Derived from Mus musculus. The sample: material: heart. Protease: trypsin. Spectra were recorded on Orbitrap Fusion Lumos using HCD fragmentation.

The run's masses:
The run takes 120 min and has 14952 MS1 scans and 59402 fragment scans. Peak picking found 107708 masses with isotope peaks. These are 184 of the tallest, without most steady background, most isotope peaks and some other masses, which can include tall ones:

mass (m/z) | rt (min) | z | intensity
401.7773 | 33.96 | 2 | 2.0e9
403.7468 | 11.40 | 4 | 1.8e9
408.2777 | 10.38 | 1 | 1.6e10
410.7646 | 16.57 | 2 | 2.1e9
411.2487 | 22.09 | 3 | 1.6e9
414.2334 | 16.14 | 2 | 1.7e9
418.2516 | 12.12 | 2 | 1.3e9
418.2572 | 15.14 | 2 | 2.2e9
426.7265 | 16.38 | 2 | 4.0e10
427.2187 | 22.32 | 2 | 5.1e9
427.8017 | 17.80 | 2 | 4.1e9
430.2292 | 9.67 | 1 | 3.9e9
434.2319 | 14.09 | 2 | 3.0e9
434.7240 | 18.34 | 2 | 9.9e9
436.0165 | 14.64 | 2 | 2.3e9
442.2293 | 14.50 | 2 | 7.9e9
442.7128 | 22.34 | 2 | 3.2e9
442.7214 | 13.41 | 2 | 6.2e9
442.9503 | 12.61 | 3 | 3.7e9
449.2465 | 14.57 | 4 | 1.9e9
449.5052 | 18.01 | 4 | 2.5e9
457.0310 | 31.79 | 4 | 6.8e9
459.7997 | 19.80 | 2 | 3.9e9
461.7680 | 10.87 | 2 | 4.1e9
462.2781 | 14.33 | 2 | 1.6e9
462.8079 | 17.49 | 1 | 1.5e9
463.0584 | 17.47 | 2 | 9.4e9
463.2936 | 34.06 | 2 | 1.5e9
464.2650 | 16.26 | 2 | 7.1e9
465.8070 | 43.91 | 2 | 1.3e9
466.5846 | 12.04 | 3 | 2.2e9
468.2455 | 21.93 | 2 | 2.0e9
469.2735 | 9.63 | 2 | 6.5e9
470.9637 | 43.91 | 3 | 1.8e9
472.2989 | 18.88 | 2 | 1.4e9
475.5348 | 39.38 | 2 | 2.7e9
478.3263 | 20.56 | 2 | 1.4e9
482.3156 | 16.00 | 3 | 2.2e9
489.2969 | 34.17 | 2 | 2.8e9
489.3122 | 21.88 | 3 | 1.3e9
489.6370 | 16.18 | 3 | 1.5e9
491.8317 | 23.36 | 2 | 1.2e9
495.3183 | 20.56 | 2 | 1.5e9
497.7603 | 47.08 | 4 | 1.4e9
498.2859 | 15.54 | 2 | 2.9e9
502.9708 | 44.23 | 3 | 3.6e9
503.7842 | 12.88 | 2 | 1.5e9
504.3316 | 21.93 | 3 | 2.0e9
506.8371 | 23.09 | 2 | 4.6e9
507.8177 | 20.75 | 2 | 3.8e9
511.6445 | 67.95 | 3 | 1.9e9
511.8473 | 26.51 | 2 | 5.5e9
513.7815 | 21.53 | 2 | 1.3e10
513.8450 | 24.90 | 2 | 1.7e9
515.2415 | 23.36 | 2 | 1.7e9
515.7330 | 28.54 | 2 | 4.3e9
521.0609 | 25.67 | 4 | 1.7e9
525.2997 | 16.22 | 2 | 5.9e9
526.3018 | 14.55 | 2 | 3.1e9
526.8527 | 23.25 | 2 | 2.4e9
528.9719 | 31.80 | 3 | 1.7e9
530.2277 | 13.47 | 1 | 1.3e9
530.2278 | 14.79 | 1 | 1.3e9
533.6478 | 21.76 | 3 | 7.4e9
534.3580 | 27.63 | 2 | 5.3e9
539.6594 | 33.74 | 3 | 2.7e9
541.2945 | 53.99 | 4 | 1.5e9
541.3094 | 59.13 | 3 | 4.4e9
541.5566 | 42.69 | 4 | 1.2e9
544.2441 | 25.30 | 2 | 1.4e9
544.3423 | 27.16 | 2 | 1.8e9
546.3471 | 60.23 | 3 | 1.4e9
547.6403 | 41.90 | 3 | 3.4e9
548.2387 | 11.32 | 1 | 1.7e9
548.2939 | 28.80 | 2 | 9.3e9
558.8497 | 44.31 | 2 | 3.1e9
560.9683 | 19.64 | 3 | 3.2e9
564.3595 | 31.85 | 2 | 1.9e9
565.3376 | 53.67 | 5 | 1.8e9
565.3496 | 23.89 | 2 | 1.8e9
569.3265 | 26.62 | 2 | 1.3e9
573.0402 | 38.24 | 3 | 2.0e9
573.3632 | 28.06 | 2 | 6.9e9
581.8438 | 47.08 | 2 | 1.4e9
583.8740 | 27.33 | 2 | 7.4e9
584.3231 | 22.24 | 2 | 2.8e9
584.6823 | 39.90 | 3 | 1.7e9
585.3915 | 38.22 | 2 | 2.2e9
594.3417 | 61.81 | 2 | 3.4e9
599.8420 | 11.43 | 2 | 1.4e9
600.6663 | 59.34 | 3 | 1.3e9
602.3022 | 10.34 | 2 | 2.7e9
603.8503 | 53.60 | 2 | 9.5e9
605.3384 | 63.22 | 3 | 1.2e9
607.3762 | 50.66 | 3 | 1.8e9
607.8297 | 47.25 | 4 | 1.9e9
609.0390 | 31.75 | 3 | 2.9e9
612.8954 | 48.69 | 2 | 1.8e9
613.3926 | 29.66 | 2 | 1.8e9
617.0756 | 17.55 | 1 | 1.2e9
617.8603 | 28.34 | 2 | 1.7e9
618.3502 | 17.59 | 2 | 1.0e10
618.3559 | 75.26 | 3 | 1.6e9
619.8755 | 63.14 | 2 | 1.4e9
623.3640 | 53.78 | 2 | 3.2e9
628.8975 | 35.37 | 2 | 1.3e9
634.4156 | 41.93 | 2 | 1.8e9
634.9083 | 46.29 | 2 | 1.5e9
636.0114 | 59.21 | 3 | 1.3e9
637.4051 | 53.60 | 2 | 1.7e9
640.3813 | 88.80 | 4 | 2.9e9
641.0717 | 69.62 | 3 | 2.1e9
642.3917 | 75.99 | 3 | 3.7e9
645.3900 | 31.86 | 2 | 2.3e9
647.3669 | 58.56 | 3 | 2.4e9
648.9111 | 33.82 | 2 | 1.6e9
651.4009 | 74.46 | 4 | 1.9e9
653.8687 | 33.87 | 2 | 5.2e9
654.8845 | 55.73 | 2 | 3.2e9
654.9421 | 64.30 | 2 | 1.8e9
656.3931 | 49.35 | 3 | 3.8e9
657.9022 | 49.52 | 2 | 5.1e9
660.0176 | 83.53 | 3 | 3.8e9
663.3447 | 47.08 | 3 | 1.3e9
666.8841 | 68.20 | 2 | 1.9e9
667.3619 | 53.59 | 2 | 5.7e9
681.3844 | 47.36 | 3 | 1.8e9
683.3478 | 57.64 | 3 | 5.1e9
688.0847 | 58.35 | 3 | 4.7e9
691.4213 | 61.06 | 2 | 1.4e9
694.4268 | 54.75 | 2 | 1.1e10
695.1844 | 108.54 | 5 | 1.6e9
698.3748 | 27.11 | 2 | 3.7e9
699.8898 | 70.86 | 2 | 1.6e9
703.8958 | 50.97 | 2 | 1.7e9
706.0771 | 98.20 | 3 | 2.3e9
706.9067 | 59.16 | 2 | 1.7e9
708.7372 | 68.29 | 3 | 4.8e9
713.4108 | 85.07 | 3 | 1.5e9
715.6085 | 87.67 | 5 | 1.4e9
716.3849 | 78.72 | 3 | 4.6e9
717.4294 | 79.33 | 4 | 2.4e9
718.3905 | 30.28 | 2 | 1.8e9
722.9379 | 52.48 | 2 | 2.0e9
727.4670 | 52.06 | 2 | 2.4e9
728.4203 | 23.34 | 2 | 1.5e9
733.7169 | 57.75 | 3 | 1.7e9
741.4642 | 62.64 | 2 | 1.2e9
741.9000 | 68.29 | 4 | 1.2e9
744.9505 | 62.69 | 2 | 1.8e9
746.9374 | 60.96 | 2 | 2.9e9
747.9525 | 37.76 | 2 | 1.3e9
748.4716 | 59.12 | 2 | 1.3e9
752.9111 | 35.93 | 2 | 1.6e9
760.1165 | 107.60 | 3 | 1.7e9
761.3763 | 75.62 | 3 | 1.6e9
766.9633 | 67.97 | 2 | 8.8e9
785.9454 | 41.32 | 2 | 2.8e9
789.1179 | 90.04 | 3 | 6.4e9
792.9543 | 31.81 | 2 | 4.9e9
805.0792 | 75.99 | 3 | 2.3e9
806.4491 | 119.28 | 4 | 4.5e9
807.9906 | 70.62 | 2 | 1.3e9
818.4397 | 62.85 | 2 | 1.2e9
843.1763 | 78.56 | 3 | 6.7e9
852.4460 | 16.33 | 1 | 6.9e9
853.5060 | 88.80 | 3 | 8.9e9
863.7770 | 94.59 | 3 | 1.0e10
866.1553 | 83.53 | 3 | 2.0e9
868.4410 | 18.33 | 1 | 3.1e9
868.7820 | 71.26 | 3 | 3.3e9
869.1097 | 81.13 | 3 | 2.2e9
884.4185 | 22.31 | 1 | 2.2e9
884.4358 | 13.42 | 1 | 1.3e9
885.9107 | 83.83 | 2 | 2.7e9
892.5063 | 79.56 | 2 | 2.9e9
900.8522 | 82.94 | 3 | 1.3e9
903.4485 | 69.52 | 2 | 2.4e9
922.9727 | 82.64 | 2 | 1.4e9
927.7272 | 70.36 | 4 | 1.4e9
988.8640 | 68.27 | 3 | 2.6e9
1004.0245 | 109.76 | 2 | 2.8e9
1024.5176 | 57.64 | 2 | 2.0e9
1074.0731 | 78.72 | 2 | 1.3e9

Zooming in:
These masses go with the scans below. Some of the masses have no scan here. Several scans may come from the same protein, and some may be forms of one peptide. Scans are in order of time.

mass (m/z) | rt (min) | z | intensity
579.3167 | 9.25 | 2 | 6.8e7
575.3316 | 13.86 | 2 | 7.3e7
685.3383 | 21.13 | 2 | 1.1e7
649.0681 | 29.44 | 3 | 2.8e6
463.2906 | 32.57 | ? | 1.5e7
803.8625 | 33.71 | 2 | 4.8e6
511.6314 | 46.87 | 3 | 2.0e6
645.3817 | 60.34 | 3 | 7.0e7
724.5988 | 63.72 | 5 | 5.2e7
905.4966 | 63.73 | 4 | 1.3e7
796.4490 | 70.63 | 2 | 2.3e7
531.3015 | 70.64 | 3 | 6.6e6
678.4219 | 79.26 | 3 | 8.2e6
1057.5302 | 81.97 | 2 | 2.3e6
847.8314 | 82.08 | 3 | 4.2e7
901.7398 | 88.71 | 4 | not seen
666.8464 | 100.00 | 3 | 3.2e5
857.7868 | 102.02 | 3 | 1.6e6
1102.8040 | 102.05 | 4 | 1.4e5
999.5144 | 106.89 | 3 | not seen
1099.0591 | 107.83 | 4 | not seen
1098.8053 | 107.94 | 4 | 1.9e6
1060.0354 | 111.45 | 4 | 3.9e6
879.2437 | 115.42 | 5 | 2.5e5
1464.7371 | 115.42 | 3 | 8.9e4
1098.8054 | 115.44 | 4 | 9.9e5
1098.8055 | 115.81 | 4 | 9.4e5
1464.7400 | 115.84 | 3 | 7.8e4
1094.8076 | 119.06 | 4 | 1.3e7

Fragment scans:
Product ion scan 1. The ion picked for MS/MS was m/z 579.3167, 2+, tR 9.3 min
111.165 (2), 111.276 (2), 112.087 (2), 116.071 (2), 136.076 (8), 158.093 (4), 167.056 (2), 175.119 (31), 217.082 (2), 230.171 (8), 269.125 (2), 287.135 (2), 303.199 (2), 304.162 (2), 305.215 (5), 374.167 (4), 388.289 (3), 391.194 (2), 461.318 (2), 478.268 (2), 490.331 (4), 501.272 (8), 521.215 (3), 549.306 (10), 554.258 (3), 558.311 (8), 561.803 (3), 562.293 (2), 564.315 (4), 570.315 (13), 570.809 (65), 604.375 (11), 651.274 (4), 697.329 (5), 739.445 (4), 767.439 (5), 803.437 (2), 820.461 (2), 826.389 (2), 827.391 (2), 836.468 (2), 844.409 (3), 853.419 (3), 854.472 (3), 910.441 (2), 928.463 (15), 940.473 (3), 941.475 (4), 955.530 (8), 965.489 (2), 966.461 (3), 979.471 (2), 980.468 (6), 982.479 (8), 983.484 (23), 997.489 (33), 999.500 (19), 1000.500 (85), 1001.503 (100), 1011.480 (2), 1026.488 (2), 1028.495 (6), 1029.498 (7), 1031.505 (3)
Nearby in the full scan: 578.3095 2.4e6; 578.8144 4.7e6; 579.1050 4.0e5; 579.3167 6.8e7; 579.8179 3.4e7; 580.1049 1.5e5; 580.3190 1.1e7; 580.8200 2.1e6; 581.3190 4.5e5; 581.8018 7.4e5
Explained peaks: R-NH3 immonium 112.087, Y immonium 136.076, y1-NH3 158.093, y1 175.119, y2-NH3 287.135, y2 304.162, cleaved tag 305.215, y3-NH3 374.167, y3 391.194, b2 490.331, y4 554.258, precursor-H2O^2 570.315, precursor-NH3^2 570.809, b3 604.375, y5-NH3 651.274, a4 739.445, b4 767.439, b5 854.472
Possible peptides:
- K[TMTpro]GNYSER [50%]
- [TMTpro]-KGNYSER [15%]
Source protein: Histone H2A type 1-B (H2ac4, C0HKE1) (or a close relative), if the peptide is right

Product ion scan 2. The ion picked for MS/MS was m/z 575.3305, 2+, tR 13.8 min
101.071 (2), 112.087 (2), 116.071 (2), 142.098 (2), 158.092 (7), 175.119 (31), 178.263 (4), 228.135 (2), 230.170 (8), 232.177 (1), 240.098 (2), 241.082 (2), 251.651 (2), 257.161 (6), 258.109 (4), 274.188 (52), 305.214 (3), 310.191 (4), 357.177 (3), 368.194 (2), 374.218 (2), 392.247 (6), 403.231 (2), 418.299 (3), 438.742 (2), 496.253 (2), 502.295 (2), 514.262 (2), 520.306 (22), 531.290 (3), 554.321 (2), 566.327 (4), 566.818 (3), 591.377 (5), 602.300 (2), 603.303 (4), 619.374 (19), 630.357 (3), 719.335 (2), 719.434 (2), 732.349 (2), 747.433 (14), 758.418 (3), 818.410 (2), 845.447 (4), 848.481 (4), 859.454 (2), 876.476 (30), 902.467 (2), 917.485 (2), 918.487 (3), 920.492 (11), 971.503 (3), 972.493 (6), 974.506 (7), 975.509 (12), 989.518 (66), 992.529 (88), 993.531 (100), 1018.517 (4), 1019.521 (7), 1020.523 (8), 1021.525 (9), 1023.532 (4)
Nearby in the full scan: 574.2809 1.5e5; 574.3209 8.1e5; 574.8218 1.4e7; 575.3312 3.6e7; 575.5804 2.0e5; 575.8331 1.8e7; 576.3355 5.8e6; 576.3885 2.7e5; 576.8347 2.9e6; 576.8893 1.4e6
Explained peaks: Q immonium 101.071, R-NH3 immonium 112.087, y1-NH3 158.092, y1 175.119, y2-NH3 257.161, y2 274.188, cleaved tag 305.214, internal VQE 357.177, b1 392.247, y3 403.231, b2-H2O 502.295, y4-NH3 514.262, b2 520.306, y4 531.290, precursor-H2O^2 566.327, precursor-NH3^2 566.818, a3 591.377, b3 619.374, y5 630.357, a4 719.434, b4 747.433, y6 758.418, a5 848.481, b5-NH3 859.454, b5 876.476
Possible peptides:
- [TMTpro]-SQVQEVR [99%]
Source protein: Diablo IAP-binding mitochondrial protein (Diablo, Q9JIQ3)

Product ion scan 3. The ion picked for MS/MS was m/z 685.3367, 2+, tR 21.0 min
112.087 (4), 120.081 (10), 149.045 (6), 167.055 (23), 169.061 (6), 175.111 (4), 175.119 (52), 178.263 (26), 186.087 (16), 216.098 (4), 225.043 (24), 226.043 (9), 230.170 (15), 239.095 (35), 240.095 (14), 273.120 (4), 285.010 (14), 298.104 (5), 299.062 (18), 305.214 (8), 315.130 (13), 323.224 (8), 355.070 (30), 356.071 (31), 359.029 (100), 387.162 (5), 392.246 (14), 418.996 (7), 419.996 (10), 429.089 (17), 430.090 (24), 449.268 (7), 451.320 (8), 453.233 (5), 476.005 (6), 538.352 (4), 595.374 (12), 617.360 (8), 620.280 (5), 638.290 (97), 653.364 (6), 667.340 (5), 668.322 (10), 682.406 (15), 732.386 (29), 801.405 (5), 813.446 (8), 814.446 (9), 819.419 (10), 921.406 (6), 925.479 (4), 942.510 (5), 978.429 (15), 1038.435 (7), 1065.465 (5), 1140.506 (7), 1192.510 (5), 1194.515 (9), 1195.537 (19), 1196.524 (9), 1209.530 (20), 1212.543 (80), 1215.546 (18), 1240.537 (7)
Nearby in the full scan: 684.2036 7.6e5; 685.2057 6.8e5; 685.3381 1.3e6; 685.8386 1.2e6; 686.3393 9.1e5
Explained peaks: R-NH3 immonium 112.087, F immonium 120.081, y1 175.119, y2-NH3 273.120, cleaved tag 305.214, y3-NH3 387.162, b1 392.246, b2 449.268, b4 617.360, y5-H2O 620.280, y5 638.290, b5 732.386, b6-H2O 801.405, b6 819.419, y8 921.406, y9 978.429
Possible peptides:
- [TMTpro]-SGPADSFNDR [99%]
Source protein: Leucine--tRNA ligase, cytoplasmic (Lars1, Q8BMJ2)

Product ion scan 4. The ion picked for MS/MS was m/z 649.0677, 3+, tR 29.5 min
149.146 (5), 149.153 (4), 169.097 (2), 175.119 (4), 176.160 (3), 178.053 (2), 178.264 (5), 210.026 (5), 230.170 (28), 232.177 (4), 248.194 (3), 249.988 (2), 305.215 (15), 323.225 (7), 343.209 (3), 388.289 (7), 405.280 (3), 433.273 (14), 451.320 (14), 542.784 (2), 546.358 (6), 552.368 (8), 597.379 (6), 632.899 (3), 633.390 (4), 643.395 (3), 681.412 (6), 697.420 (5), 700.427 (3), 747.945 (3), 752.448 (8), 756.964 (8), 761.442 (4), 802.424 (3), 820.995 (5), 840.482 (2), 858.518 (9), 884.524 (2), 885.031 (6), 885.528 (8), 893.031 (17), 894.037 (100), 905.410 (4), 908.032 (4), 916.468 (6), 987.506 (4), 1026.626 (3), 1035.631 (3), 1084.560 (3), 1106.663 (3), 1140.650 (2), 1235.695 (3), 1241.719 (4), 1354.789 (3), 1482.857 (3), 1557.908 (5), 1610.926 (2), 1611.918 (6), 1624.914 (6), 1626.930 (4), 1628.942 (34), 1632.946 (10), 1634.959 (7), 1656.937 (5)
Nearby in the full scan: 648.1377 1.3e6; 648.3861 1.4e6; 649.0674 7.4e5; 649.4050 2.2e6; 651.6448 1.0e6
Explained peaks: cleaved tag 305.215, a1 405.280, b1 433.273, y1 451.320, b2 546.358, y2 552.368, b5^2 597.379, b6^2 632.899, b3 633.390, precursor-NH3^3 643.395, y3 681.412, b7^2 697.420, y7^2 700.427, b8^2 747.945, y4 752.448, y8^2 756.964, b4 761.442
Possible peptides:
- [TMTpro]-QLSQK[TMTpro]AETK[TMTpro] [99%]
Source protein: Diablo IAP-binding mitochondrial protein (Diablo, Q9JIQ3)

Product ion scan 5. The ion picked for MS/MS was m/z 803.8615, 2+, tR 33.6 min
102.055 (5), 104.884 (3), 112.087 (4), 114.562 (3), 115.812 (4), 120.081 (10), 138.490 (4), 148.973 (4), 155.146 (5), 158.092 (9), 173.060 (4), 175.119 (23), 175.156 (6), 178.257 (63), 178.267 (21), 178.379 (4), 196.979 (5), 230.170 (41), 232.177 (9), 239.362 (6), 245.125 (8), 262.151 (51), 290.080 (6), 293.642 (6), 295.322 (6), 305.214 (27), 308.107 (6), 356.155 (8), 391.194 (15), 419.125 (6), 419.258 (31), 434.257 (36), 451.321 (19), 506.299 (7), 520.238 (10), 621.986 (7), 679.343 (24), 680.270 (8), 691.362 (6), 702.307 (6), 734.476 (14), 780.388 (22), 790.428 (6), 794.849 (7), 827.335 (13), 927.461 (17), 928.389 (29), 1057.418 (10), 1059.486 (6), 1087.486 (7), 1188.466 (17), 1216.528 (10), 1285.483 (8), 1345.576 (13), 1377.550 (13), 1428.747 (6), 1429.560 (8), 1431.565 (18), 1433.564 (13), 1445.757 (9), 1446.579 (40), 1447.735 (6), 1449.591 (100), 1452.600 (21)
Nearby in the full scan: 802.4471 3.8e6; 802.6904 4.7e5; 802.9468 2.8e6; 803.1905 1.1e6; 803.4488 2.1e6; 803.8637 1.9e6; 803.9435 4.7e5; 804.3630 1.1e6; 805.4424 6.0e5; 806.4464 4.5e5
Explained peaks: E immonium 102.055, R-NH3 immonium 112.087, F immonium 120.081, y1-NH3 158.092, y1 175.119, y2-NH3 245.125, y2 262.151, cleaved tag 305.214, y3 391.194, internal C[Carbamidomethyl]EE 419.125, b1 419.258, y4 520.238, b3 679.343, y5 680.270, b4 780.388, precursor-H2O^2 794.849, y6 827.335, b5 927.461, y7 928.389, y8 1057.418, a6 1059.486, b6 1087.486, y9 1188.466, b7 1216.528, b8 1345.576
Possible peptides:
- [TMTpro]-NMETFC[Carbamidomethyl]EESR [99%]
Source protein: Leucine--tRNA ligase, cytoplasmic (Lars1, Q8BMJ2)

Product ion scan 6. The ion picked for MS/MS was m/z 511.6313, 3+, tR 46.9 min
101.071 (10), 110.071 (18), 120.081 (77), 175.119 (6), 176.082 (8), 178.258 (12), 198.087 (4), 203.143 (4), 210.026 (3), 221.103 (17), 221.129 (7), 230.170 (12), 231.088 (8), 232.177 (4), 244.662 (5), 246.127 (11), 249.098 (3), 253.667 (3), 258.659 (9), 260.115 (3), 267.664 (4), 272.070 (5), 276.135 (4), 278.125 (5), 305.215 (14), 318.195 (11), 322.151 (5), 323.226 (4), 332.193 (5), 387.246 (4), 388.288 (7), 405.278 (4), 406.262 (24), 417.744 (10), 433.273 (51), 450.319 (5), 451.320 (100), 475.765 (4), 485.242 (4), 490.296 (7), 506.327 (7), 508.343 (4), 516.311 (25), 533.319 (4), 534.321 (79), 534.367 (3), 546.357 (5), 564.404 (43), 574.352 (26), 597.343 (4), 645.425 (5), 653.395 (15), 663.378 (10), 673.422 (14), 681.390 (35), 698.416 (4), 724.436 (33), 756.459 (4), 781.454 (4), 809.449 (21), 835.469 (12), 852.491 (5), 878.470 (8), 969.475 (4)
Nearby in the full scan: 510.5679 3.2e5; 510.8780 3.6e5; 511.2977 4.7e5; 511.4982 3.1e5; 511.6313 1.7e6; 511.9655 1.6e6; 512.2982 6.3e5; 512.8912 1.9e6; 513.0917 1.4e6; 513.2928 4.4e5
Explained peaks: Q immonium 101.071, F immonium 120.081, internal FQ 276.135, cleaved tag 305.215, a1 405.278, b1 433.273, y1 451.320, a2 506.327, b2-H2O 516.311, b2 534.321, y2 564.404, a3 653.395, b3-H2O 663.378, b3 681.390, y3 724.436, a4 781.454, b4 809.449, y4-NH3 835.469, y4 852.491, b5 969.475
Possible peptides:
- [TMTpro]-QTFQC[Carbamidomethyl]LK[TMTpro] [99%]
Source protein: Leucine--tRNA ligase, cytoplasmic (Lars1, Q8BMJ2)

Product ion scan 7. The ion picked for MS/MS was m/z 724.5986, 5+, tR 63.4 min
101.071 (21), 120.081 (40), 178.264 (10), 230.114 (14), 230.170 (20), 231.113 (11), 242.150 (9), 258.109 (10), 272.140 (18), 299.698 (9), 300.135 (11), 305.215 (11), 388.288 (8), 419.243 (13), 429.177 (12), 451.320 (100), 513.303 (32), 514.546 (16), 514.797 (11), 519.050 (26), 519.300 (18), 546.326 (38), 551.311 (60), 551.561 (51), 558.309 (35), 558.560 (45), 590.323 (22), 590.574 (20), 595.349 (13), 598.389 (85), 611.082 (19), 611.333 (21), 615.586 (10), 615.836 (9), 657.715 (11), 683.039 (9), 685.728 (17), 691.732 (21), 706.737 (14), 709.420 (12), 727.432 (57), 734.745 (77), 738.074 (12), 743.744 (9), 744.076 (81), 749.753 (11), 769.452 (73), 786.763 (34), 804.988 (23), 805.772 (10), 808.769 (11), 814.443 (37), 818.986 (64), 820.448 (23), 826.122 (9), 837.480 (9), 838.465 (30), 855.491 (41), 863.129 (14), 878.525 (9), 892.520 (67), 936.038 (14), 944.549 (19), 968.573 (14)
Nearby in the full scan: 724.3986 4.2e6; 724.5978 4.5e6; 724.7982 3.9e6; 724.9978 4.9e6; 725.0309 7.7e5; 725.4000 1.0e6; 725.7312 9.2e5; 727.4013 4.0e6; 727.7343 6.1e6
Explained peaks: Q immonium 101.071, F immonium 120.081, internal QT 230.114, internal QI 242.150, internal EQ 258.109, y2^2 299.698, cleaved tag 305.215, y4-H2O^2 419.243, y1 451.320, b9^3 513.303, b10^3 546.326, b11^3 595.349, y2 598.389, y3-H2O 709.420, y3 727.432, b9^2 769.452, b10^2 818.986, y4-H2O 837.480, y4-NH3 838.465, y4 855.491, b11^2 892.520, b12^2 936.038, y5 968.573
Possible peptides:
- [TMTpro]-K[TMTpro]RIEGGSSNVFSM[Oxidation]FEQTQIQEFK[TMTpro] [90%]
Source protein: Myosin regulatory light chain 2, ventricular/cardiac muscle isoform (Myl2, P51667)

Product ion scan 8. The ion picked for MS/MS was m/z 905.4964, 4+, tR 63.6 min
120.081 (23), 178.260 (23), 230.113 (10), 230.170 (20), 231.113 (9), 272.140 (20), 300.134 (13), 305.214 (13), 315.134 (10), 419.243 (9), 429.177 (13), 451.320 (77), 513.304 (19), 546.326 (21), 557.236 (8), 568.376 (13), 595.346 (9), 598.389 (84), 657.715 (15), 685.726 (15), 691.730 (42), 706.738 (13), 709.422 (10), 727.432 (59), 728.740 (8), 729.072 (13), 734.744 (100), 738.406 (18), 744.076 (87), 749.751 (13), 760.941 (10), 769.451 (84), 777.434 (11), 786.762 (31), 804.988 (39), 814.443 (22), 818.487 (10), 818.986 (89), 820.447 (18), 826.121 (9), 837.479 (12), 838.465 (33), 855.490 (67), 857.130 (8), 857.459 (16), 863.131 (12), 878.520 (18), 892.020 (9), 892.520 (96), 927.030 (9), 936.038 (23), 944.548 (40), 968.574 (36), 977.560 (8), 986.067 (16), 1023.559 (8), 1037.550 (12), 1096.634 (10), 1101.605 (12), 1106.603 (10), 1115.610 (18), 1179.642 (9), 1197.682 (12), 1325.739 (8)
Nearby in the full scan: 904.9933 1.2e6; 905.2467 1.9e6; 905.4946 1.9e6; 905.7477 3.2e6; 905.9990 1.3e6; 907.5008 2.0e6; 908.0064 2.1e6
The same neutral mass as scan 7, in a different charge state and at about the same time. Shared peaks include that scan's b11^2, b11^3, b12^2, y1, y2, y3, y4 and y5.
Explained peaks: F immonium 120.081, internal QT 230.113, cleaved tag 305.214, y4-H2O^2 419.243, y1 451.320, b9^3 513.304, b10^3 546.326, b4^2 568.376, b11^3 595.346, y2 598.389, y3-H2O 709.422, y3 727.432, b9-NH3^2 760.941, b9^2 769.451, b10^2 818.986, y4-H2O 837.479, y4-NH3 838.465, y4 855.490, b11^2 892.520, b12-H2O^2 927.030, b12^2 936.038, y5 968.574, y6 1096.634, y7 1197.682, y8 1325.739
Possible peptides:
- [TMTpro]-K[TMTpro]RIEGGSSNVFSM[Oxidation]FEQTQIQEFK[TMTpro] [99%]
Source protein: Myosin regulatory light chain 2, ventricular/cardiac muscle isoform (Myl2, P51667)

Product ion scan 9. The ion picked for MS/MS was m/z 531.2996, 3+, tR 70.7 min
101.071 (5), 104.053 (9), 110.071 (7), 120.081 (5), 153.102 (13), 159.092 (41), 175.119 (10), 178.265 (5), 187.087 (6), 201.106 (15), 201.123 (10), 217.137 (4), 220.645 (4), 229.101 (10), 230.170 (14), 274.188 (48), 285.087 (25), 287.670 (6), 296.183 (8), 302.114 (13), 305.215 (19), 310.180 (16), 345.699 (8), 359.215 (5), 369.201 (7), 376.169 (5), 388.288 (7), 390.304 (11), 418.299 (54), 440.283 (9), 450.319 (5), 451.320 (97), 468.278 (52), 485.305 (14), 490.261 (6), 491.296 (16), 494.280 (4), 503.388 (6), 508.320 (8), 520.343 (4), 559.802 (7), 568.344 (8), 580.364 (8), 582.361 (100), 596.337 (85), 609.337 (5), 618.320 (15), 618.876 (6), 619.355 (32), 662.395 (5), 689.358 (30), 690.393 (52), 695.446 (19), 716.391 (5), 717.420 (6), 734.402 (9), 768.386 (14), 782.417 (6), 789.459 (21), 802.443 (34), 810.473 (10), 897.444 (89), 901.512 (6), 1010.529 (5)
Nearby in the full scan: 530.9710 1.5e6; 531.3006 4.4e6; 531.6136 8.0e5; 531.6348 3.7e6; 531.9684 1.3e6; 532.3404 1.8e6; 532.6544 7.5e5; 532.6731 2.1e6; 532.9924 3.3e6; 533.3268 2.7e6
Explained peaks: Q immonium 101.071, M immonium 104.053, W immonium 159.092, internal WD 302.114, cleaved tag 305.215, a1 440.283, y1 451.320, b1 468.278, y5-NH3^2 490.261, a2 568.344, y2 582.361, b2 596.337, y3 695.446, b3 782.417, y4 810.473, b4 897.444, b5 1010.529
Possible peptides:
- [TMTpro]-YQWDIMK[TMTpro] [99%]
Source protein: Leucine--tRNA ligase, cytoplasmic (Lars1, Q8BMJ2)
Probably co-isolated: [TMTpro]-WQAVLAQTDVR (3+, m/z 530.97): y1 175.119, y2 274.188, y5 618.320, b2 619.355, y6 689.358, b3 690.393, b4 789.459, y7 802.443, y8 901.512

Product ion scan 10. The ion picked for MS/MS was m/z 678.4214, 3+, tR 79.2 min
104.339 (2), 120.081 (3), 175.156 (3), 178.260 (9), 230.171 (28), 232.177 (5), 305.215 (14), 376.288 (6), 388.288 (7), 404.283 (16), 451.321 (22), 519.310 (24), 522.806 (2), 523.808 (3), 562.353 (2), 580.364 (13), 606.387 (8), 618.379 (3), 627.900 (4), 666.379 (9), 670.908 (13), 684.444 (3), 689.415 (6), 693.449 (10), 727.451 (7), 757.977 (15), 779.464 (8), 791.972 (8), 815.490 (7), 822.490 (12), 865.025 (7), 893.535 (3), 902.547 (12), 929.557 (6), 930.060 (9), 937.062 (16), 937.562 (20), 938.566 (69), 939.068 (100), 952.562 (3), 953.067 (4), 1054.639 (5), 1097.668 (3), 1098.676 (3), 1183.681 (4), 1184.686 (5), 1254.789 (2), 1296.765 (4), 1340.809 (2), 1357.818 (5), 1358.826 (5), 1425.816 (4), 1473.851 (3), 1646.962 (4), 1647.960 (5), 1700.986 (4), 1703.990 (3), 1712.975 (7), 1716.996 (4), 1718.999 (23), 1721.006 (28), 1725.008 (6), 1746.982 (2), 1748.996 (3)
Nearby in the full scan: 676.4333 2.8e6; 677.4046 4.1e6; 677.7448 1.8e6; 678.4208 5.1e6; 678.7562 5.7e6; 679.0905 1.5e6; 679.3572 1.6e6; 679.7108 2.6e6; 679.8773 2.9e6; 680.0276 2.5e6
Explained peaks: F immonium 120.081, cleaved tag 305.215, a1 376.288, b1 404.283, y1 451.321, b2 519.310, y2-H2O 562.353, y2 580.364, b5^2 606.387, y5^2 627.900, b3 666.379, b6^2 670.908, y6^2 684.444, y3 693.449, b7^2 727.451, y7^2 757.977, b4 779.464, b8^2 791.972, y8^2 815.490, y4 822.490, y5 1254.789, b6 1340.809
Possible peptides:
- [TMTpro]-VDFLK[TMTpro]EIEK[TMTpro] [99%]
Source protein: Leucine--tRNA ligase, cytoplasmic (Lars1, Q8BMJ2)

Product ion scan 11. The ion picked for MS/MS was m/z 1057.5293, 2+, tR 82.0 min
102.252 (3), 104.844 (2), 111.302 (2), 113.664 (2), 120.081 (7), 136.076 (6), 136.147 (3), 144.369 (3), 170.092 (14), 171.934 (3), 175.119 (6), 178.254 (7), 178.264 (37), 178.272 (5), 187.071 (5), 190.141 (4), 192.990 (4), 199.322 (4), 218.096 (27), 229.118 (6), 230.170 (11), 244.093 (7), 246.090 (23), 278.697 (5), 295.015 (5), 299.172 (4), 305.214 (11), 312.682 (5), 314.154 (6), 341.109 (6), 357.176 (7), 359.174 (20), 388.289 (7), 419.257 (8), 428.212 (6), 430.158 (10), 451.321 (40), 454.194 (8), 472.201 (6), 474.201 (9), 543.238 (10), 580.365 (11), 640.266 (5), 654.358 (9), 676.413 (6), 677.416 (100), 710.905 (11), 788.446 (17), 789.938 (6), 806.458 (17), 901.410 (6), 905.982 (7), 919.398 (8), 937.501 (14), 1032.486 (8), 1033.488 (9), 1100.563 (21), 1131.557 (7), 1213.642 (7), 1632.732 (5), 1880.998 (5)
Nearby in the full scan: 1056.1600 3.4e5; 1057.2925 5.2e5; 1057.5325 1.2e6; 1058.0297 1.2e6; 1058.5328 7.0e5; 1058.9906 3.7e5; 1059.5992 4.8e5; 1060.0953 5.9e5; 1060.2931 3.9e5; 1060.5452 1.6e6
Explained peaks: Y immonium 136.076, internal DA 187.071, a2 218.096, internal ID 229.118, internal DAG 244.093, b2 246.090, cleaved tag 305.214, internal IDAG 357.176, b3 359.174, y1 451.321, b4 474.201, y2 580.365, y3 677.416, y4-H2O 788.446, y4 806.458, b9 901.410, y5 937.501, y6 1100.563, y7 1213.642
Possible peptides:
- NMIDAGDALIYMEPEK[TMTpro] [99%]
Source protein: Leucine--tRNA ligase, cytoplasmic (Lars1, Q8BMJ2)

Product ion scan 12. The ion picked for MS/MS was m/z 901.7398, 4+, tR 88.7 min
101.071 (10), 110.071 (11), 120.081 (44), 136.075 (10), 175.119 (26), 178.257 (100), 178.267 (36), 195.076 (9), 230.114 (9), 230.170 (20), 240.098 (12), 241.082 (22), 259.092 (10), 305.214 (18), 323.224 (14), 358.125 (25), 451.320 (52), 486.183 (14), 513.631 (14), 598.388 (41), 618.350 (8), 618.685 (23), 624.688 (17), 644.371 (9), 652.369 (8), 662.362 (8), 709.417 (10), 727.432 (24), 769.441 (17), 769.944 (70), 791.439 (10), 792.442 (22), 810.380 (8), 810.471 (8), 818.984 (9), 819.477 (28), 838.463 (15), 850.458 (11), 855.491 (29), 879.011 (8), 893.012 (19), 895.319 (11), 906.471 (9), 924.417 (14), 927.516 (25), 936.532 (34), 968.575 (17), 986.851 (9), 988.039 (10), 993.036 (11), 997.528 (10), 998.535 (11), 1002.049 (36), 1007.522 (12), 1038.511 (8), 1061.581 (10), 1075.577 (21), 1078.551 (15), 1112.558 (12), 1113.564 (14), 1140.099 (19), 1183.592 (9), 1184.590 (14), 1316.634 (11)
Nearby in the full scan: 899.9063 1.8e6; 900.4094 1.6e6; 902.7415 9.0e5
Relative to scan 8, this peptide measures about 15.03 Da lighter. The peaks in common include scan 8's y1, y2, y3, y4 and y5.
Explained peaks: Q immonium 101.071, F immonium 120.081, internal QT 230.114, cleaved tag 305.214, y1 451.320, b9^3 513.631, y2 598.388, b12^3 624.688, y3-H2O 709.417, y3 727.432, b9^2 769.944, b10-H2O^2 810.471, b10^2 819.477, y4-NH3 838.463, y4 855.491, b11^2 893.012, b12-H2O^2 927.516, b12^2 936.532, y5 968.575, b13-H2O^2 993.036, b13^2 1002.049, b14^2 1075.577, b15^2 1140.099
Possible peptides:
- [TMTpro]-K[TMTpro]RIEGGSSN[Deamidated]VFSMFEQTQIQEFK[TMTpro] [90%]
Source protein: Myosin regulatory light chain 2, ventricular/cardiac muscle isoform (Myl2, P51667)

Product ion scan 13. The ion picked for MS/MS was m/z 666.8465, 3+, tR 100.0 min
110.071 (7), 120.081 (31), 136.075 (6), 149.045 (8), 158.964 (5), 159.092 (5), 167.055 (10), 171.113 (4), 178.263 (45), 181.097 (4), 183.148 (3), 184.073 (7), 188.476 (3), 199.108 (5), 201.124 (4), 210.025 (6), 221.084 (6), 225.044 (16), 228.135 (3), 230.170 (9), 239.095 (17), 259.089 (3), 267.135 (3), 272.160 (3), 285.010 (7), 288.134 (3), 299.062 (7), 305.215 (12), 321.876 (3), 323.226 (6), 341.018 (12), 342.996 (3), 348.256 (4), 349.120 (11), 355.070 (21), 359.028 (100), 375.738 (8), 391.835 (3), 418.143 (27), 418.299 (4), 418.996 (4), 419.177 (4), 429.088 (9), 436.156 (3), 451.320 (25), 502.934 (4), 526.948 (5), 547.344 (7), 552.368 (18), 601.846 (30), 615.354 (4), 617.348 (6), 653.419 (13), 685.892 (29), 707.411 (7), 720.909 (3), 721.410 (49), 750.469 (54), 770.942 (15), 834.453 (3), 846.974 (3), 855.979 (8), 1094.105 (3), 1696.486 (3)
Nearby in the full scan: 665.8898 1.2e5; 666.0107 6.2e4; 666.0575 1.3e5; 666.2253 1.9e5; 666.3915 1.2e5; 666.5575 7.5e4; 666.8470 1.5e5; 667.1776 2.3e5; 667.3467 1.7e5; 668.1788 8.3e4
Explained peaks: none
Possible peptides: no reliable match

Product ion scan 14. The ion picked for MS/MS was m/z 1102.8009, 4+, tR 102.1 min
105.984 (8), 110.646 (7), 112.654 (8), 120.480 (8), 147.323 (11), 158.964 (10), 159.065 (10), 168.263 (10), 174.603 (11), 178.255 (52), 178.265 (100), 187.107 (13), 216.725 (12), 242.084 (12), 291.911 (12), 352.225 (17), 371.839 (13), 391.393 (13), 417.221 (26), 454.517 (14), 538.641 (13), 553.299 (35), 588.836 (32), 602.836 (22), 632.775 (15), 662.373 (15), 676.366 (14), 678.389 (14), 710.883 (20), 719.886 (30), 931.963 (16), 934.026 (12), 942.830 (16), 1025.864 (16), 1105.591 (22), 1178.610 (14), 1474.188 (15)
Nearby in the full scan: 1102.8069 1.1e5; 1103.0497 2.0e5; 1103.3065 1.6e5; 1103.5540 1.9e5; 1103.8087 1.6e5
Explained peaks: b3^2 352.225, y3 417.221, b8^2 553.299, b9^2 602.836, b10^2 676.366, b11-H2O^2 710.883, b11^2 719.886, b8 1105.591
Possible peptides:
- [TMTpro]-RIEGGSSNVFSM[Oxidation]FEQTQIQEFK[TMTpro]EAFTIM[Oxidation]DQNR [60%]
Source protein: Myosin regulatory light chain 2, ventricular/cardiac muscle isoform (Myl2, P51667), if the peptide is right

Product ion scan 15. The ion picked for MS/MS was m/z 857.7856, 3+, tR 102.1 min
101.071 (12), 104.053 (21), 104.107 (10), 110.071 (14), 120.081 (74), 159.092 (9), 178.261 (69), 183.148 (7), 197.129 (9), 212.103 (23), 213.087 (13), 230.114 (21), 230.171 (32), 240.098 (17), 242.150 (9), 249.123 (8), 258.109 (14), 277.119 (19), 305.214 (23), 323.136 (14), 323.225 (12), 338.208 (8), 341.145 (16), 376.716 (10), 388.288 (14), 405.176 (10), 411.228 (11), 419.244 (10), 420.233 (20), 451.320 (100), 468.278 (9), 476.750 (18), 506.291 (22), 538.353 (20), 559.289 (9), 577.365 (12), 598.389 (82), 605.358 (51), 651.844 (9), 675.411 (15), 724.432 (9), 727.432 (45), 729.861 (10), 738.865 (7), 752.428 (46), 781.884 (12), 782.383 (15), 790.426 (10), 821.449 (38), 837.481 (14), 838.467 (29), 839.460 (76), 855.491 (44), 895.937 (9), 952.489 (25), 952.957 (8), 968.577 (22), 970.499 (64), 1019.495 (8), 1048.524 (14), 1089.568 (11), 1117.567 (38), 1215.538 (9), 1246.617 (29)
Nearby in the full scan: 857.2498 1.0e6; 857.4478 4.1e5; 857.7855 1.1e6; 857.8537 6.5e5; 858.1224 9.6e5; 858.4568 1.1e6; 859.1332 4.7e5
Compared with scan 12, this peptide measures about 1032.60 Da lighter. The peaks in common include that scan's y1, y2, y3, y4 and y5.
Explained peaks: Q immonium 101.071, M immonium 104.053, F immonium 120.081, internal QT-H2O 212.103, internal QT 230.114, internal EQ-H2O 240.098, internal QI 242.150, internal FE-CO 249.123, internal EQ 258.109, internal FE 277.119, cleaved tag 305.214, internal FEQ 405.176, y4-H2O^2 419.244, y1 451.320, b2 506.291, a3 577.365, y2 598.389, b3 605.358, a4 724.432, y3 727.432, b4 752.428, b5-H2O 821.449, y4-H2O 837.481, y4-NH3 838.467, b5 839.460, y4 855.491, b6-H2O 952.489, y5 968.577, b6 970.499, a7 1089.568, b7 1117.567, b8 1246.617
Possible peptides:
- [TMTpro]-SNVFSMFEQTQIQEFK[TMTpro] [99%]
Source protein: Myosin regulatory light chain 2, ventricular/cardiac muscle isoform (Myl2, P51667)

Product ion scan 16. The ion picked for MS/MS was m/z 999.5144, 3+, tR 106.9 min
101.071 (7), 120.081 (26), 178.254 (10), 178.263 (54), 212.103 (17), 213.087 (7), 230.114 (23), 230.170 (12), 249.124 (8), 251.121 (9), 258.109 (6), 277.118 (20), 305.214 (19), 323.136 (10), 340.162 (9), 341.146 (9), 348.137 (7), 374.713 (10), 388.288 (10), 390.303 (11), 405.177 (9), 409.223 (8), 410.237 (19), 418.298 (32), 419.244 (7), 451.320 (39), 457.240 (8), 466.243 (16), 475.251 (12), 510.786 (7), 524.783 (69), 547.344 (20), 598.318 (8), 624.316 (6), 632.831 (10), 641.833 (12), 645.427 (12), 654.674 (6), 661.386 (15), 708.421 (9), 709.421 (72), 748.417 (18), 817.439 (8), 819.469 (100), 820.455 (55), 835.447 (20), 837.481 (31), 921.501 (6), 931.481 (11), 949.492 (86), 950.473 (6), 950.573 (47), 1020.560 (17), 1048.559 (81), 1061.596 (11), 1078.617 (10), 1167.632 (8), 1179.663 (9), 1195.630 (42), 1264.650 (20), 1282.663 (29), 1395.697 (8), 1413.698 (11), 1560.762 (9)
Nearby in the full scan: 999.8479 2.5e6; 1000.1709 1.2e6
Explained peaks: Q immonium 101.071, F immonium 120.081, internal QT-H2O 212.103, internal QT 230.114, internal FE-CO 249.124, internal EQ 258.109, internal FE 277.118, cleaved tag 305.214, a1 390.303, internal FEQ 405.177, y4-H2O^2 410.237, b1 418.298, y4^2 419.244, y1 451.320, b2 547.344, b4 661.386, y3 709.421, b5 748.417, b6-H2O 817.439, y4-H2O 819.469, y4-NH3 820.455, b6 835.447, y4 837.481, a7 921.501, b7-H2O 931.481, b7 949.492, y5 950.573, a8 1020.560, b8 1048.559, y6-NH3 1061.596, y6 1078.617, a9 1167.632, y7 1179.663, b9 1195.630, b10-H2O 1264.650, b10 1282.663, b11-H2O 1395.697, b11 1413.698, b12 1560.762
Possible peptides:
- [TMTpro]-IEGGSSNVFSMFEQTQIQE[Dehydrated]FK[TMTpro] [90%]
Source protein: Myosin regulatory light chain 2, ventricular/cardiac muscle isoform (Myl2, P51667)

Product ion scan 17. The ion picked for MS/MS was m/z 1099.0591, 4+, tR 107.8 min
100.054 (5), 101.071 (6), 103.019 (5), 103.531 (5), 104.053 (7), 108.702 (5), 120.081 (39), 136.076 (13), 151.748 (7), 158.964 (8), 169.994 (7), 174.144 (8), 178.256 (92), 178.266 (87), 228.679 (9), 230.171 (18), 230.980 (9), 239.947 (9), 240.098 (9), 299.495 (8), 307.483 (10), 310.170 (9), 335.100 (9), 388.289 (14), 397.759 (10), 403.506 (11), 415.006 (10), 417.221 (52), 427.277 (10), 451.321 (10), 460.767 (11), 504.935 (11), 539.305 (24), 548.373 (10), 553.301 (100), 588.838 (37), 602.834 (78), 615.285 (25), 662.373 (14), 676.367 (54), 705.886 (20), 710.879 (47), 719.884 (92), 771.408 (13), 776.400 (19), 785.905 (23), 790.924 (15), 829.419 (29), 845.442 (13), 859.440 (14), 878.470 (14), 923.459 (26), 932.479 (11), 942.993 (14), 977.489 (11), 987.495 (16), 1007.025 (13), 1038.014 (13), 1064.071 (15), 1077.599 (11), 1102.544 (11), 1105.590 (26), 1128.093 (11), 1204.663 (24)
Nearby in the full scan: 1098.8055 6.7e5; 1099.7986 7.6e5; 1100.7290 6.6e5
Explained peaks: Q immonium 101.071, M immonium 104.053, F immonium 120.081, y3 417.221, b8^2 553.301, b9^2 602.834, y5-CH4SO 615.285, b10^2 676.367, b11-H2O^2 710.879, b11^2 719.884, b12-H2O^2 776.400, y7-CH4SO 829.419, b14^2 923.459, b15^2 987.495, b16^2 1038.014, a8 1077.599, b8 1105.590, b9 1204.663
Possible peptides:
- [TMTpro]-RIEGGSSNVFSMFEQTQIQEFK[TMTpro]EAFTIM[Oxidation]DQNR via the M+1 peak [85%]
Source protein: Myosin regulatory light chain 2, ventricular/cardiac muscle isoform (Myl2, P51667)

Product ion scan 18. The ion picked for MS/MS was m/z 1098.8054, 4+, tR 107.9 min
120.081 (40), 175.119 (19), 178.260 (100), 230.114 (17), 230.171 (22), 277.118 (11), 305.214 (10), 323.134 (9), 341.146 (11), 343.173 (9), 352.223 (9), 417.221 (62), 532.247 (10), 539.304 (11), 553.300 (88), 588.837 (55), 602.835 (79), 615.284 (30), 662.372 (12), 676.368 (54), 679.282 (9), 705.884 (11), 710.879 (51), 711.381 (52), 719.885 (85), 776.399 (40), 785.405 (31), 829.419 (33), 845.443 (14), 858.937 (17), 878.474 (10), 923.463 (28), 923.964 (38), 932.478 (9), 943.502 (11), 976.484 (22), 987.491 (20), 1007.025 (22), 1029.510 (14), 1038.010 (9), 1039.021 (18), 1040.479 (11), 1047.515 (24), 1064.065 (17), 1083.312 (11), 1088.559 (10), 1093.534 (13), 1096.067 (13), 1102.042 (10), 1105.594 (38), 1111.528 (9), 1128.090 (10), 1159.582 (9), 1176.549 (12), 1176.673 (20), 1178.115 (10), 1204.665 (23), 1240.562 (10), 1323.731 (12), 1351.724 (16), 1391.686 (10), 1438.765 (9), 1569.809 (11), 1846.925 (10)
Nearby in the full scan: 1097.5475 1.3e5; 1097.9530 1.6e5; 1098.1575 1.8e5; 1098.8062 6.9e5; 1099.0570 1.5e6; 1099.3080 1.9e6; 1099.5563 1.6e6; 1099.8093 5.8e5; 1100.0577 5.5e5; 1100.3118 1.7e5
Explained peaks: F immonium 120.081, y1 175.119, internal QT 230.114, internal FE 277.118, cleaved tag 305.214, b3^2 352.223, y3 417.221, y4 532.247, b8^2 553.300, b9^2 602.835, y5-CH4SO 615.284, b10^2 676.368, y5 679.282, b11-H2O^2 710.879, b11-H2O^2 13C 711.381, b11^2 719.885, b12-H2O^2 776.399, b12^2 785.405, y7-CH4SO 829.419, b13^2 858.937, b14^2 923.463, b14^2 13C 923.964, y8-CH4SO 976.484, b15^2 987.491, y14-CH4SO^2 1007.025, b16-NH3^2 1029.510, b16^2 1038.010, y14^2 1039.021, y8 1040.479, y9-CH4SO 1047.515, b8-NH3 1088.559, b17-NH3^2 1093.534, b17^2 1102.042, b8 1105.594, y9 1111.528, y16^2 1159.582, a9 1176.673, b9 1204.665, y10 1240.562, a10 1323.731, b10 1351.724, b11 1438.765, b12 1569.809
Possible peptides:
- [TMTpro]-RIEGGSSNVFSMFEQTQIQEFK[TMTpro]EAFTIM[Oxidation]DQNR [99%]
Source protein: Myosin regulatory light chain 2, ventricular/cardiac muscle isoform (Myl2, P51667)

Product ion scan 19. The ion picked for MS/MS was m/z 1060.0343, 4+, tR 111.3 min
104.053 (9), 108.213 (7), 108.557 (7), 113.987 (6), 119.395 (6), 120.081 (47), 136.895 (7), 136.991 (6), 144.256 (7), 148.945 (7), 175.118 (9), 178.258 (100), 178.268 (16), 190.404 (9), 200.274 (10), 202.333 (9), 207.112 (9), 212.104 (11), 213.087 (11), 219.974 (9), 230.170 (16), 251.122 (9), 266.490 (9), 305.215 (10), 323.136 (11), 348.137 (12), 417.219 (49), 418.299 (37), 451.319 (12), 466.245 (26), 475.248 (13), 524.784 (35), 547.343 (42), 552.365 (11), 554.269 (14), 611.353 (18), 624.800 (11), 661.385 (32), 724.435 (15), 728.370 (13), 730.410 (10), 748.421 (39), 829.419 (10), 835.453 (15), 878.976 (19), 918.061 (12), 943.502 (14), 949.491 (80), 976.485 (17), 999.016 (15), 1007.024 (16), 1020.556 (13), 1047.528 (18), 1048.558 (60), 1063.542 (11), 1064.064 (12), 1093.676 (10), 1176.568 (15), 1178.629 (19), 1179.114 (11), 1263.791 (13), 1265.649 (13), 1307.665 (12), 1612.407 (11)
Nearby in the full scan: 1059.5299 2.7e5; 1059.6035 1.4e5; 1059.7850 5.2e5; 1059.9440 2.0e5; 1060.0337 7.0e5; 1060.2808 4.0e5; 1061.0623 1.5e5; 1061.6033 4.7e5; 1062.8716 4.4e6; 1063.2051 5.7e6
Explained peaks: M immonium 104.053, F immonium 120.081, y1 175.118, cleaved tag 305.215, y3 417.219, b1 418.299, b2 547.343, b4 661.385, y6-CH4SO 728.370, b5-H2O 730.410, b5 748.421, y7-CH4SO 829.419, b6 835.453, b7 949.491, y8-CH4SO 976.485, y9-CH4SO 1047.528, b8 1048.558, y10-CH4SO 1176.568, b10-NH3 1265.649
Possible peptides:
- [TMTpro]-IEGGSSNVFSMFEQTQIQEFK[TMTpro]EAFTIM[Oxidation]DQNR via the M+1 peak [65%]
- [TMTpro]-IEGGSSNVFSM[Oxidation]FEQTQIQEFK[TMTpro]EAFTIMDQNR via the M+1 peak [25%]
Source protein: Myosin regulatory light chain 2, ventricular/cardiac muscle isoform (Myl2, P51667)

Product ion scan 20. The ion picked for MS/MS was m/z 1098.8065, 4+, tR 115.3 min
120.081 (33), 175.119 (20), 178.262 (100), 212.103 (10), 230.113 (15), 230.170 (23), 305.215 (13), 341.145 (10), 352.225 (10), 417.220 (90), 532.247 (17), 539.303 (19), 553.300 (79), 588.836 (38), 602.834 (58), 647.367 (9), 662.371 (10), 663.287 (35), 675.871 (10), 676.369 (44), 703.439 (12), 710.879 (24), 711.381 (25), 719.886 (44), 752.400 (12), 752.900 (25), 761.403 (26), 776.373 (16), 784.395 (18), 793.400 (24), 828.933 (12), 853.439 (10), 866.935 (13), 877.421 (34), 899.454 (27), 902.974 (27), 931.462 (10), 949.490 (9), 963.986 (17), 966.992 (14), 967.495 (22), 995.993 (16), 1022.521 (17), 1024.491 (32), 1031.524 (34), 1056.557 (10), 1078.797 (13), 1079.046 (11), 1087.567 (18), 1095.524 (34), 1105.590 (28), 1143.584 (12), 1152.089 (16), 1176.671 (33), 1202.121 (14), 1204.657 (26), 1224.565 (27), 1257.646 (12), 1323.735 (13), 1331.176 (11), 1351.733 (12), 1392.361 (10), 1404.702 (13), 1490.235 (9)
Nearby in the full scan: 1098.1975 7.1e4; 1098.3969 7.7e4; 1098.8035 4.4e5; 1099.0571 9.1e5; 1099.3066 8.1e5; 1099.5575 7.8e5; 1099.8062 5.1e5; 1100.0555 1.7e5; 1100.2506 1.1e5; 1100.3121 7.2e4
Same precursor as scan 18, but 7 min later. A modification may sit on another residue here, which would move the fragments between the two sites. Shared peaks include scan 18's b9, b9^2, b10, b10^2, b11^2, y1, y3 and y4.
Explained peaks: F immonium 120.081, y1 175.119, internal QT-H2O 212.103, internal QT 230.113, cleaved tag 305.215, b3^2 352.225, y3 417.220, y4 532.247, b8^2 553.300, b9^2 602.834, y5 663.287, b10^2 676.369, b3 703.439, b11-H2O^2 710.879, b11-H2O^2 13C 711.381, b11^2 719.886, y6 776.373, b12-H2O^2 784.395, b12^2 793.400, y11^2 828.933, b13^2 866.935, y7 877.421, b14^2 931.462, y13^2 966.992, y13^2 13C 967.495, y14-NH3^2 1022.521, y8 1024.491, y15-NH3^2 1079.046, y15^2 1087.567, y9 1095.524, b8 1105.590, a9 1176.671, y17^2 1202.121, b9 1204.657, y10 1224.565, y18-NH3^2 1257.646, a10 1323.735, b10 1351.733
Possible peptides:
- [TMTpro]-RIEGGSSNVFSM[Oxidation]FEQTQIQEFK[TMTpro]EAFTIMDQNR [99%]
Source protein: Myosin regulatory light chain 2, ventricular/cardiac muscle isoform (Myl2, P51667)

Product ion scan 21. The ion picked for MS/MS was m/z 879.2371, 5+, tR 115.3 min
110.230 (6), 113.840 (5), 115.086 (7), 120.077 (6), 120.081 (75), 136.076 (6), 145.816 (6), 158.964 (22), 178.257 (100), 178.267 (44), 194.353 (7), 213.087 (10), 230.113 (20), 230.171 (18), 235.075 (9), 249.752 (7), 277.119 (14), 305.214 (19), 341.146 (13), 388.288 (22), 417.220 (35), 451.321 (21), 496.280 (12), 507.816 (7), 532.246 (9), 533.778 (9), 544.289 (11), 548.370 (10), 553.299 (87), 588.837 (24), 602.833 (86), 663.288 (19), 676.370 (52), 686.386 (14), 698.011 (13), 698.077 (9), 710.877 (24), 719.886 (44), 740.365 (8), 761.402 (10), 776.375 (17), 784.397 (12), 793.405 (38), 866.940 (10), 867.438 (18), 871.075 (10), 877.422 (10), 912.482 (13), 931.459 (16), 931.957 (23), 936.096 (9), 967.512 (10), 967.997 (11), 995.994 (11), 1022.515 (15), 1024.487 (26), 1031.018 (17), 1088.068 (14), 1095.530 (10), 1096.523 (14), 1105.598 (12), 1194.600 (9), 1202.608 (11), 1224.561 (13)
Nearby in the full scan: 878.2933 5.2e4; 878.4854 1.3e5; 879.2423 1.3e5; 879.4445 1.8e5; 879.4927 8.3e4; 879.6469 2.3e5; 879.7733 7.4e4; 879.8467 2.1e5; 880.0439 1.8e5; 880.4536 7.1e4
The same neutral mass as scan 18, at another charge, but 7 min later. A modification may sit on another residue here, which would move the fragments between the two sites. Shared peaks include that scan's b8, b8^2, b9^2, b10^2, b11^2, y3 and y4.
Explained peaks: F immonium 120.081, internal QT 230.113, internal SM[Oxidation] 235.075, internal FE 277.119, cleaved tag 305.214, y3 417.220, b7^2 496.280, y4 532.246, b8-H2O^2 544.289, b8^2 553.299, b9^2 602.833, y5 663.288, b10^2 676.370, b11-H2O^2 710.877, b11^2 719.886, y6 776.375, b12-H2O^2 784.397, b12^2 793.405, b13^2 866.940, b13^2 13C 867.438, y7 877.422, b14^2 931.459, b14^2 13C 931.957, y14-NH3^2 1022.515, y8 1024.487, y14^2 1031.018, y9 1095.530, y24^3 1096.523, b8 1105.598, y10 1224.561
Possible peptides:
- [TMTpro]-RIEGGSSNVFSM[Oxidation]FEQTQIQEFK[TMTpro]EAFTIMDQNR [90%]
Source protein: Myosin regulatory light chain 2, ventricular/cardiac muscle isoform (Myl2, P51667)

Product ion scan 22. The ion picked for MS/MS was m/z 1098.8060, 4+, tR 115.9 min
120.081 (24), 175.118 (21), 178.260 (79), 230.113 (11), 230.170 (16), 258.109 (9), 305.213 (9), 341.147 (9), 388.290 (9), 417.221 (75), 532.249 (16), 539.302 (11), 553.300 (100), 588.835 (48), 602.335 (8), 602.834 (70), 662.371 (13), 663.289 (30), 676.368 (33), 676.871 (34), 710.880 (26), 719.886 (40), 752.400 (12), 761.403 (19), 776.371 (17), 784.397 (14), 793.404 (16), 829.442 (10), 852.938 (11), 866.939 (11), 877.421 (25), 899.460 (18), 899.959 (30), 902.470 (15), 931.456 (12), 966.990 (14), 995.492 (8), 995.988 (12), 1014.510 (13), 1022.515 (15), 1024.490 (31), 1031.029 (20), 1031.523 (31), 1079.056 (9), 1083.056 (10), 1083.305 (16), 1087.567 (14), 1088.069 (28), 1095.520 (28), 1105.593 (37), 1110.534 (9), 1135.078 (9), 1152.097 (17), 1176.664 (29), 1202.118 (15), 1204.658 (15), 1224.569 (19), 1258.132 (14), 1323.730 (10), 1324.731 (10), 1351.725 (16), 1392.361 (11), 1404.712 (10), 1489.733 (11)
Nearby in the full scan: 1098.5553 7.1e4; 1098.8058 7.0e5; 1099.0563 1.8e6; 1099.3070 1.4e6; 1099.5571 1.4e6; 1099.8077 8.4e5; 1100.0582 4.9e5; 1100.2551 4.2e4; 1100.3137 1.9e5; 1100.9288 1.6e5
Same precursor as scan 20. The peaks in common include scan 20's y6, y7, y8, y9, y10, y13^2, y15^2 and y17^2.
Explained peaks: F immonium 120.081, y1 175.118, internal QT 230.113, internal EQ 258.109, cleaved tag 305.213, y3 417.221, y4 532.249, b8^2 553.300, b9^2 602.834, y5 663.289, b10^2 676.368, b10^2 13C 676.871, b11-H2O^2 710.880, b11^2 719.886, y6 776.371, b12-H2O^2 784.397, b12^2 793.404, b13^2 866.939, y7 877.421, y12^2 902.470, b14^2 931.456, y13^2 966.990, b15^2 995.492, b15^2 13C 995.988, y14-NH3^2 1022.515, y8 1024.490, y14^2 1031.029, y14^2 13C 1031.523, y15-NH3^2 1079.056, y15^2 1087.567, y15^2 13C 1088.069, y9 1095.520, b8 1105.593, a9 1176.664, y17^2 1202.118, b9 1204.658, y10 1224.569, a10 1323.730, a10 13C 1324.731, b10 1351.725
Possible peptides:
- [TMTpro]-RIEGGSSNVFSM[Oxidation]FEQTQIQEFK[TMTpro]EAFTIMDQNR [99%]
Source protein: Myosin regulatory light chain 2, ventricular/cardiac muscle isoform (Myl2, P51667)

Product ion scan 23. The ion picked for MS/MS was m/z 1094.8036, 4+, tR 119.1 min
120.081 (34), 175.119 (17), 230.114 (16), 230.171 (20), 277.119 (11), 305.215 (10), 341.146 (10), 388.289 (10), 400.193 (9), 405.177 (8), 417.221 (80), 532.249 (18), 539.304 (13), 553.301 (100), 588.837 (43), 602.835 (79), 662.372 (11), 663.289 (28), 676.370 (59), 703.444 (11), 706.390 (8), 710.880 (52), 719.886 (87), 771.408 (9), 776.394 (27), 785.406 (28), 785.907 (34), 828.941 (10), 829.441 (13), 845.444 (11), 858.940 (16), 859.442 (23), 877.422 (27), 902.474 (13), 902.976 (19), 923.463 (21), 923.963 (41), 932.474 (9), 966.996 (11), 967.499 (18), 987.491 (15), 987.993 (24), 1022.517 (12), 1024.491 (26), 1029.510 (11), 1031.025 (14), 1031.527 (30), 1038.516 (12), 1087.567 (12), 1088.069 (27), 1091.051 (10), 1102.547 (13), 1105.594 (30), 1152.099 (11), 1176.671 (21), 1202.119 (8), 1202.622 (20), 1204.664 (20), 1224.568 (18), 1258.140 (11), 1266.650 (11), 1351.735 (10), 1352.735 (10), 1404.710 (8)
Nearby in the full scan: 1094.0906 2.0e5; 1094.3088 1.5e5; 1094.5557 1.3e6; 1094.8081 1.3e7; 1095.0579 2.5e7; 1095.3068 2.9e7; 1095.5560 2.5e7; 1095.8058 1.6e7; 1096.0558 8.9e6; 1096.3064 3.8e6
Compared with scan 21, this peptide measures about 15.96 Da lighter. Shared peaks include scan 21's b11^2, y3, y4, y5, y7, y8, y10 and y14^2. Moved by the same mass, divided by the ion's charge: scan 21's b12^2 to 785.406, b13^2 to 858.940, b14^2 to 923.463.
Explained peaks: F immonium 120.081, y1 175.119, internal QT 230.114, internal FE 277.119, cleaved tag 305.215, y3-NH3 400.193, internal FEQ 405.177, y3 417.221, y4 532.249, b8^2 553.301, b9^2 602.835, y5 663.289, b10^2 676.370, b3 703.444, b11-H2O^2 710.880, b11^2 719.886, b12-H2O^2 776.394, b12^2 785.406, b12^2 13C 785.907, y11^2 828.941, y11^2 13C 829.441, b13^2 858.940, b13^2 13C 859.442, y7 877.422, y12^2 902.474, y12^2 13C 902.976, b14^2 923.463, b14^2 13C 923.963, y13^2 966.996, y13^2 13C 967.499, b15^2 987.491, b15^2 13C 987.993, y14-NH3^2 1022.517, y8 1024.491, b16-NH3^2 1029.510, y14^2 1031.025, y14^2 13C 1031.527, y15^2 1087.567, y15^2 13C 1088.069, b8 1105.594, a9 1176.671, y17^2 1202.119, y17^2 13C 1202.622, b9 1204.664, y10 1224.568, b10 1351.735, b10 13C 1352.735
Possible peptides:
- [TMTpro]-RIEGGSSNVFSMFEQTQIQEFK[TMTpro]EAFTIMDQNR [99%]
Source protein: Myosin regulatory light chain 2, ventricular/cardiac muscle isoform (Myl2, P51667)

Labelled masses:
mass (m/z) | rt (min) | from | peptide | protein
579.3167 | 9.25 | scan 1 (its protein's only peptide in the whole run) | K[TMTpro]GNYSER (only a guess) | H2ac4 (or a close relative), if the peptide is right (rests on one peptide)
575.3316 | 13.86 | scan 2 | [TMTpro]-SQVQEVR | Diablo
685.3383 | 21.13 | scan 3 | [TMTpro]-SGPADSFNDR | Lars1
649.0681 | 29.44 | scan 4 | [TMTpro]-QLSQK[TMTpro]AETK[TMTpro] | Diablo
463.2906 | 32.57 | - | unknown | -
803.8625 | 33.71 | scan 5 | [TMTpro]-NMETFC[Carbamidomethyl]EESR | Lars1
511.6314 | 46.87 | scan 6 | [TMTpro]-QTFQC[Carbamidomethyl]LK[TMTpro] | Lars1
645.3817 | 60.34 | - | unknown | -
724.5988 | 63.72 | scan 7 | [TMTpro]-K[TMTpro]RIEGGSSNVFSM[Oxidation]FEQTQIQEFK[TMTpro] | Myl2
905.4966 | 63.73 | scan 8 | [TMTpro]-K[TMTpro]RIEGGSSNVFSM[Oxidation]FEQTQIQEFK[TMTpro] | Myl2
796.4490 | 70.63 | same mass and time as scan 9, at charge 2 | [TMTpro]-YQWDIMK[TMTpro] | Lars1
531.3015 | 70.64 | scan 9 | [TMTpro]-YQWDIMK[TMTpro] | Lars1
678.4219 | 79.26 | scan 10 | [TMTpro]-VDFLK[TMTpro]EIEK[TMTpro] | Lars1
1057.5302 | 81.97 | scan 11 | NMIDAGDALIYMEPEK[TMTpro] | Lars1
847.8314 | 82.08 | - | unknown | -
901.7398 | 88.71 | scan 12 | [TMTpro]-K[TMTpro]RIEGGSSN[Deamidated]VFSMFEQTQIQEFK[TMTpro] | Myl2
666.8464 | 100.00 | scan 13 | unknown | -
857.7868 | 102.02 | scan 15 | [TMTpro]-SNVFSMFEQTQIQEFK[TMTpro] | Myl2
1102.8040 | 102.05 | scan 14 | [TMTpro]-RIEGGSSNVFSM[Oxidation]FEQTQIQEFK[TMTpro]EAFTIM[Oxidation]DQNR (uncertain) | Myl2, if the peptide is right
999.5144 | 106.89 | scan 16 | [TMTpro]-IEGGSSNVFSMFEQTQIQE[Dehydrated]FK[TMTpro] | Myl2
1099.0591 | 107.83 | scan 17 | [TMTpro]-RIEGGSSNVFSMFEQTQIQEFK[TMTpro]EAFTIM[Oxidation]DQNR via the M+1 peak | Myl2
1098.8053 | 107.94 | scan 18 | [TMTpro]-RIEGGSSNVFSMFEQTQIQEFK[TMTpro]EAFTIM[Oxidation]DQNR | Myl2
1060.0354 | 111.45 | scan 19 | [TMTpro]-IEGGSSNVFSMFEQTQIQEFK[TMTpro]EAFTIM[Oxidation]DQNR via the M+1 peak (site uncertain) | Myl2
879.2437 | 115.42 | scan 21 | [TMTpro]-RIEGGSSNVFSM[Oxidation]FEQTQIQEFK[TMTpro]EAFTIMDQNR | Myl2
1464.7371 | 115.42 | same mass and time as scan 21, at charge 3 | [TMTpro]-RIEGGSSNVFSM[Oxidation]FEQTQIQEFK[TMTpro]EAFTIMDQNR | Myl2
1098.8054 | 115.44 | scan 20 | [TMTpro]-RIEGGSSNVFSM[Oxidation]FEQTQIQEFK[TMTpro]EAFTIMDQNR | Myl2
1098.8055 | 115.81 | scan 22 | [TMTpro]-RIEGGSSNVFSM[Oxidation]FEQTQIQEFK[TMTpro]EAFTIMDQNR | Myl2
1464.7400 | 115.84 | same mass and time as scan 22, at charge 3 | [TMTpro]-RIEGGSSNVFSM[Oxidation]FEQTQIQEFK[TMTpro]EAFTIMDQNR | Myl2
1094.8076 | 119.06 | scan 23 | [TMTpro]-RIEGGSSNVFSMFEQTQIQEFK[TMTpro]EAFTIMDQNR | Myl2

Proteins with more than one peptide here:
- Scans 2 and 4: 2 peptides of Diablo IAP-binding mitochondrial protein (Diablo, Q9JIQ3). These scans cover residues 190-205 of its 237 residues.
- Scans 3, 5, 6, 9, 10 and 11: 6 peptides of Leucine--tRNA ligase, cytoplasmic (Lars1, Q8BMJ2). These scans cover residues 10-18, 158-164, 499-514, 544-560 and 788-797 of its 1178 residues.
- Scans 7, 8, 12, 15, 16, 17, 18, 19, 20, 21, 22 and 23: 5 peptides of Myosin regulatory light chain 2, ventricular/cardiac muscle isoform (Myl2, P51667). These scans cover residues 8-40 of its 166 residues. Scan 14 may belong here too.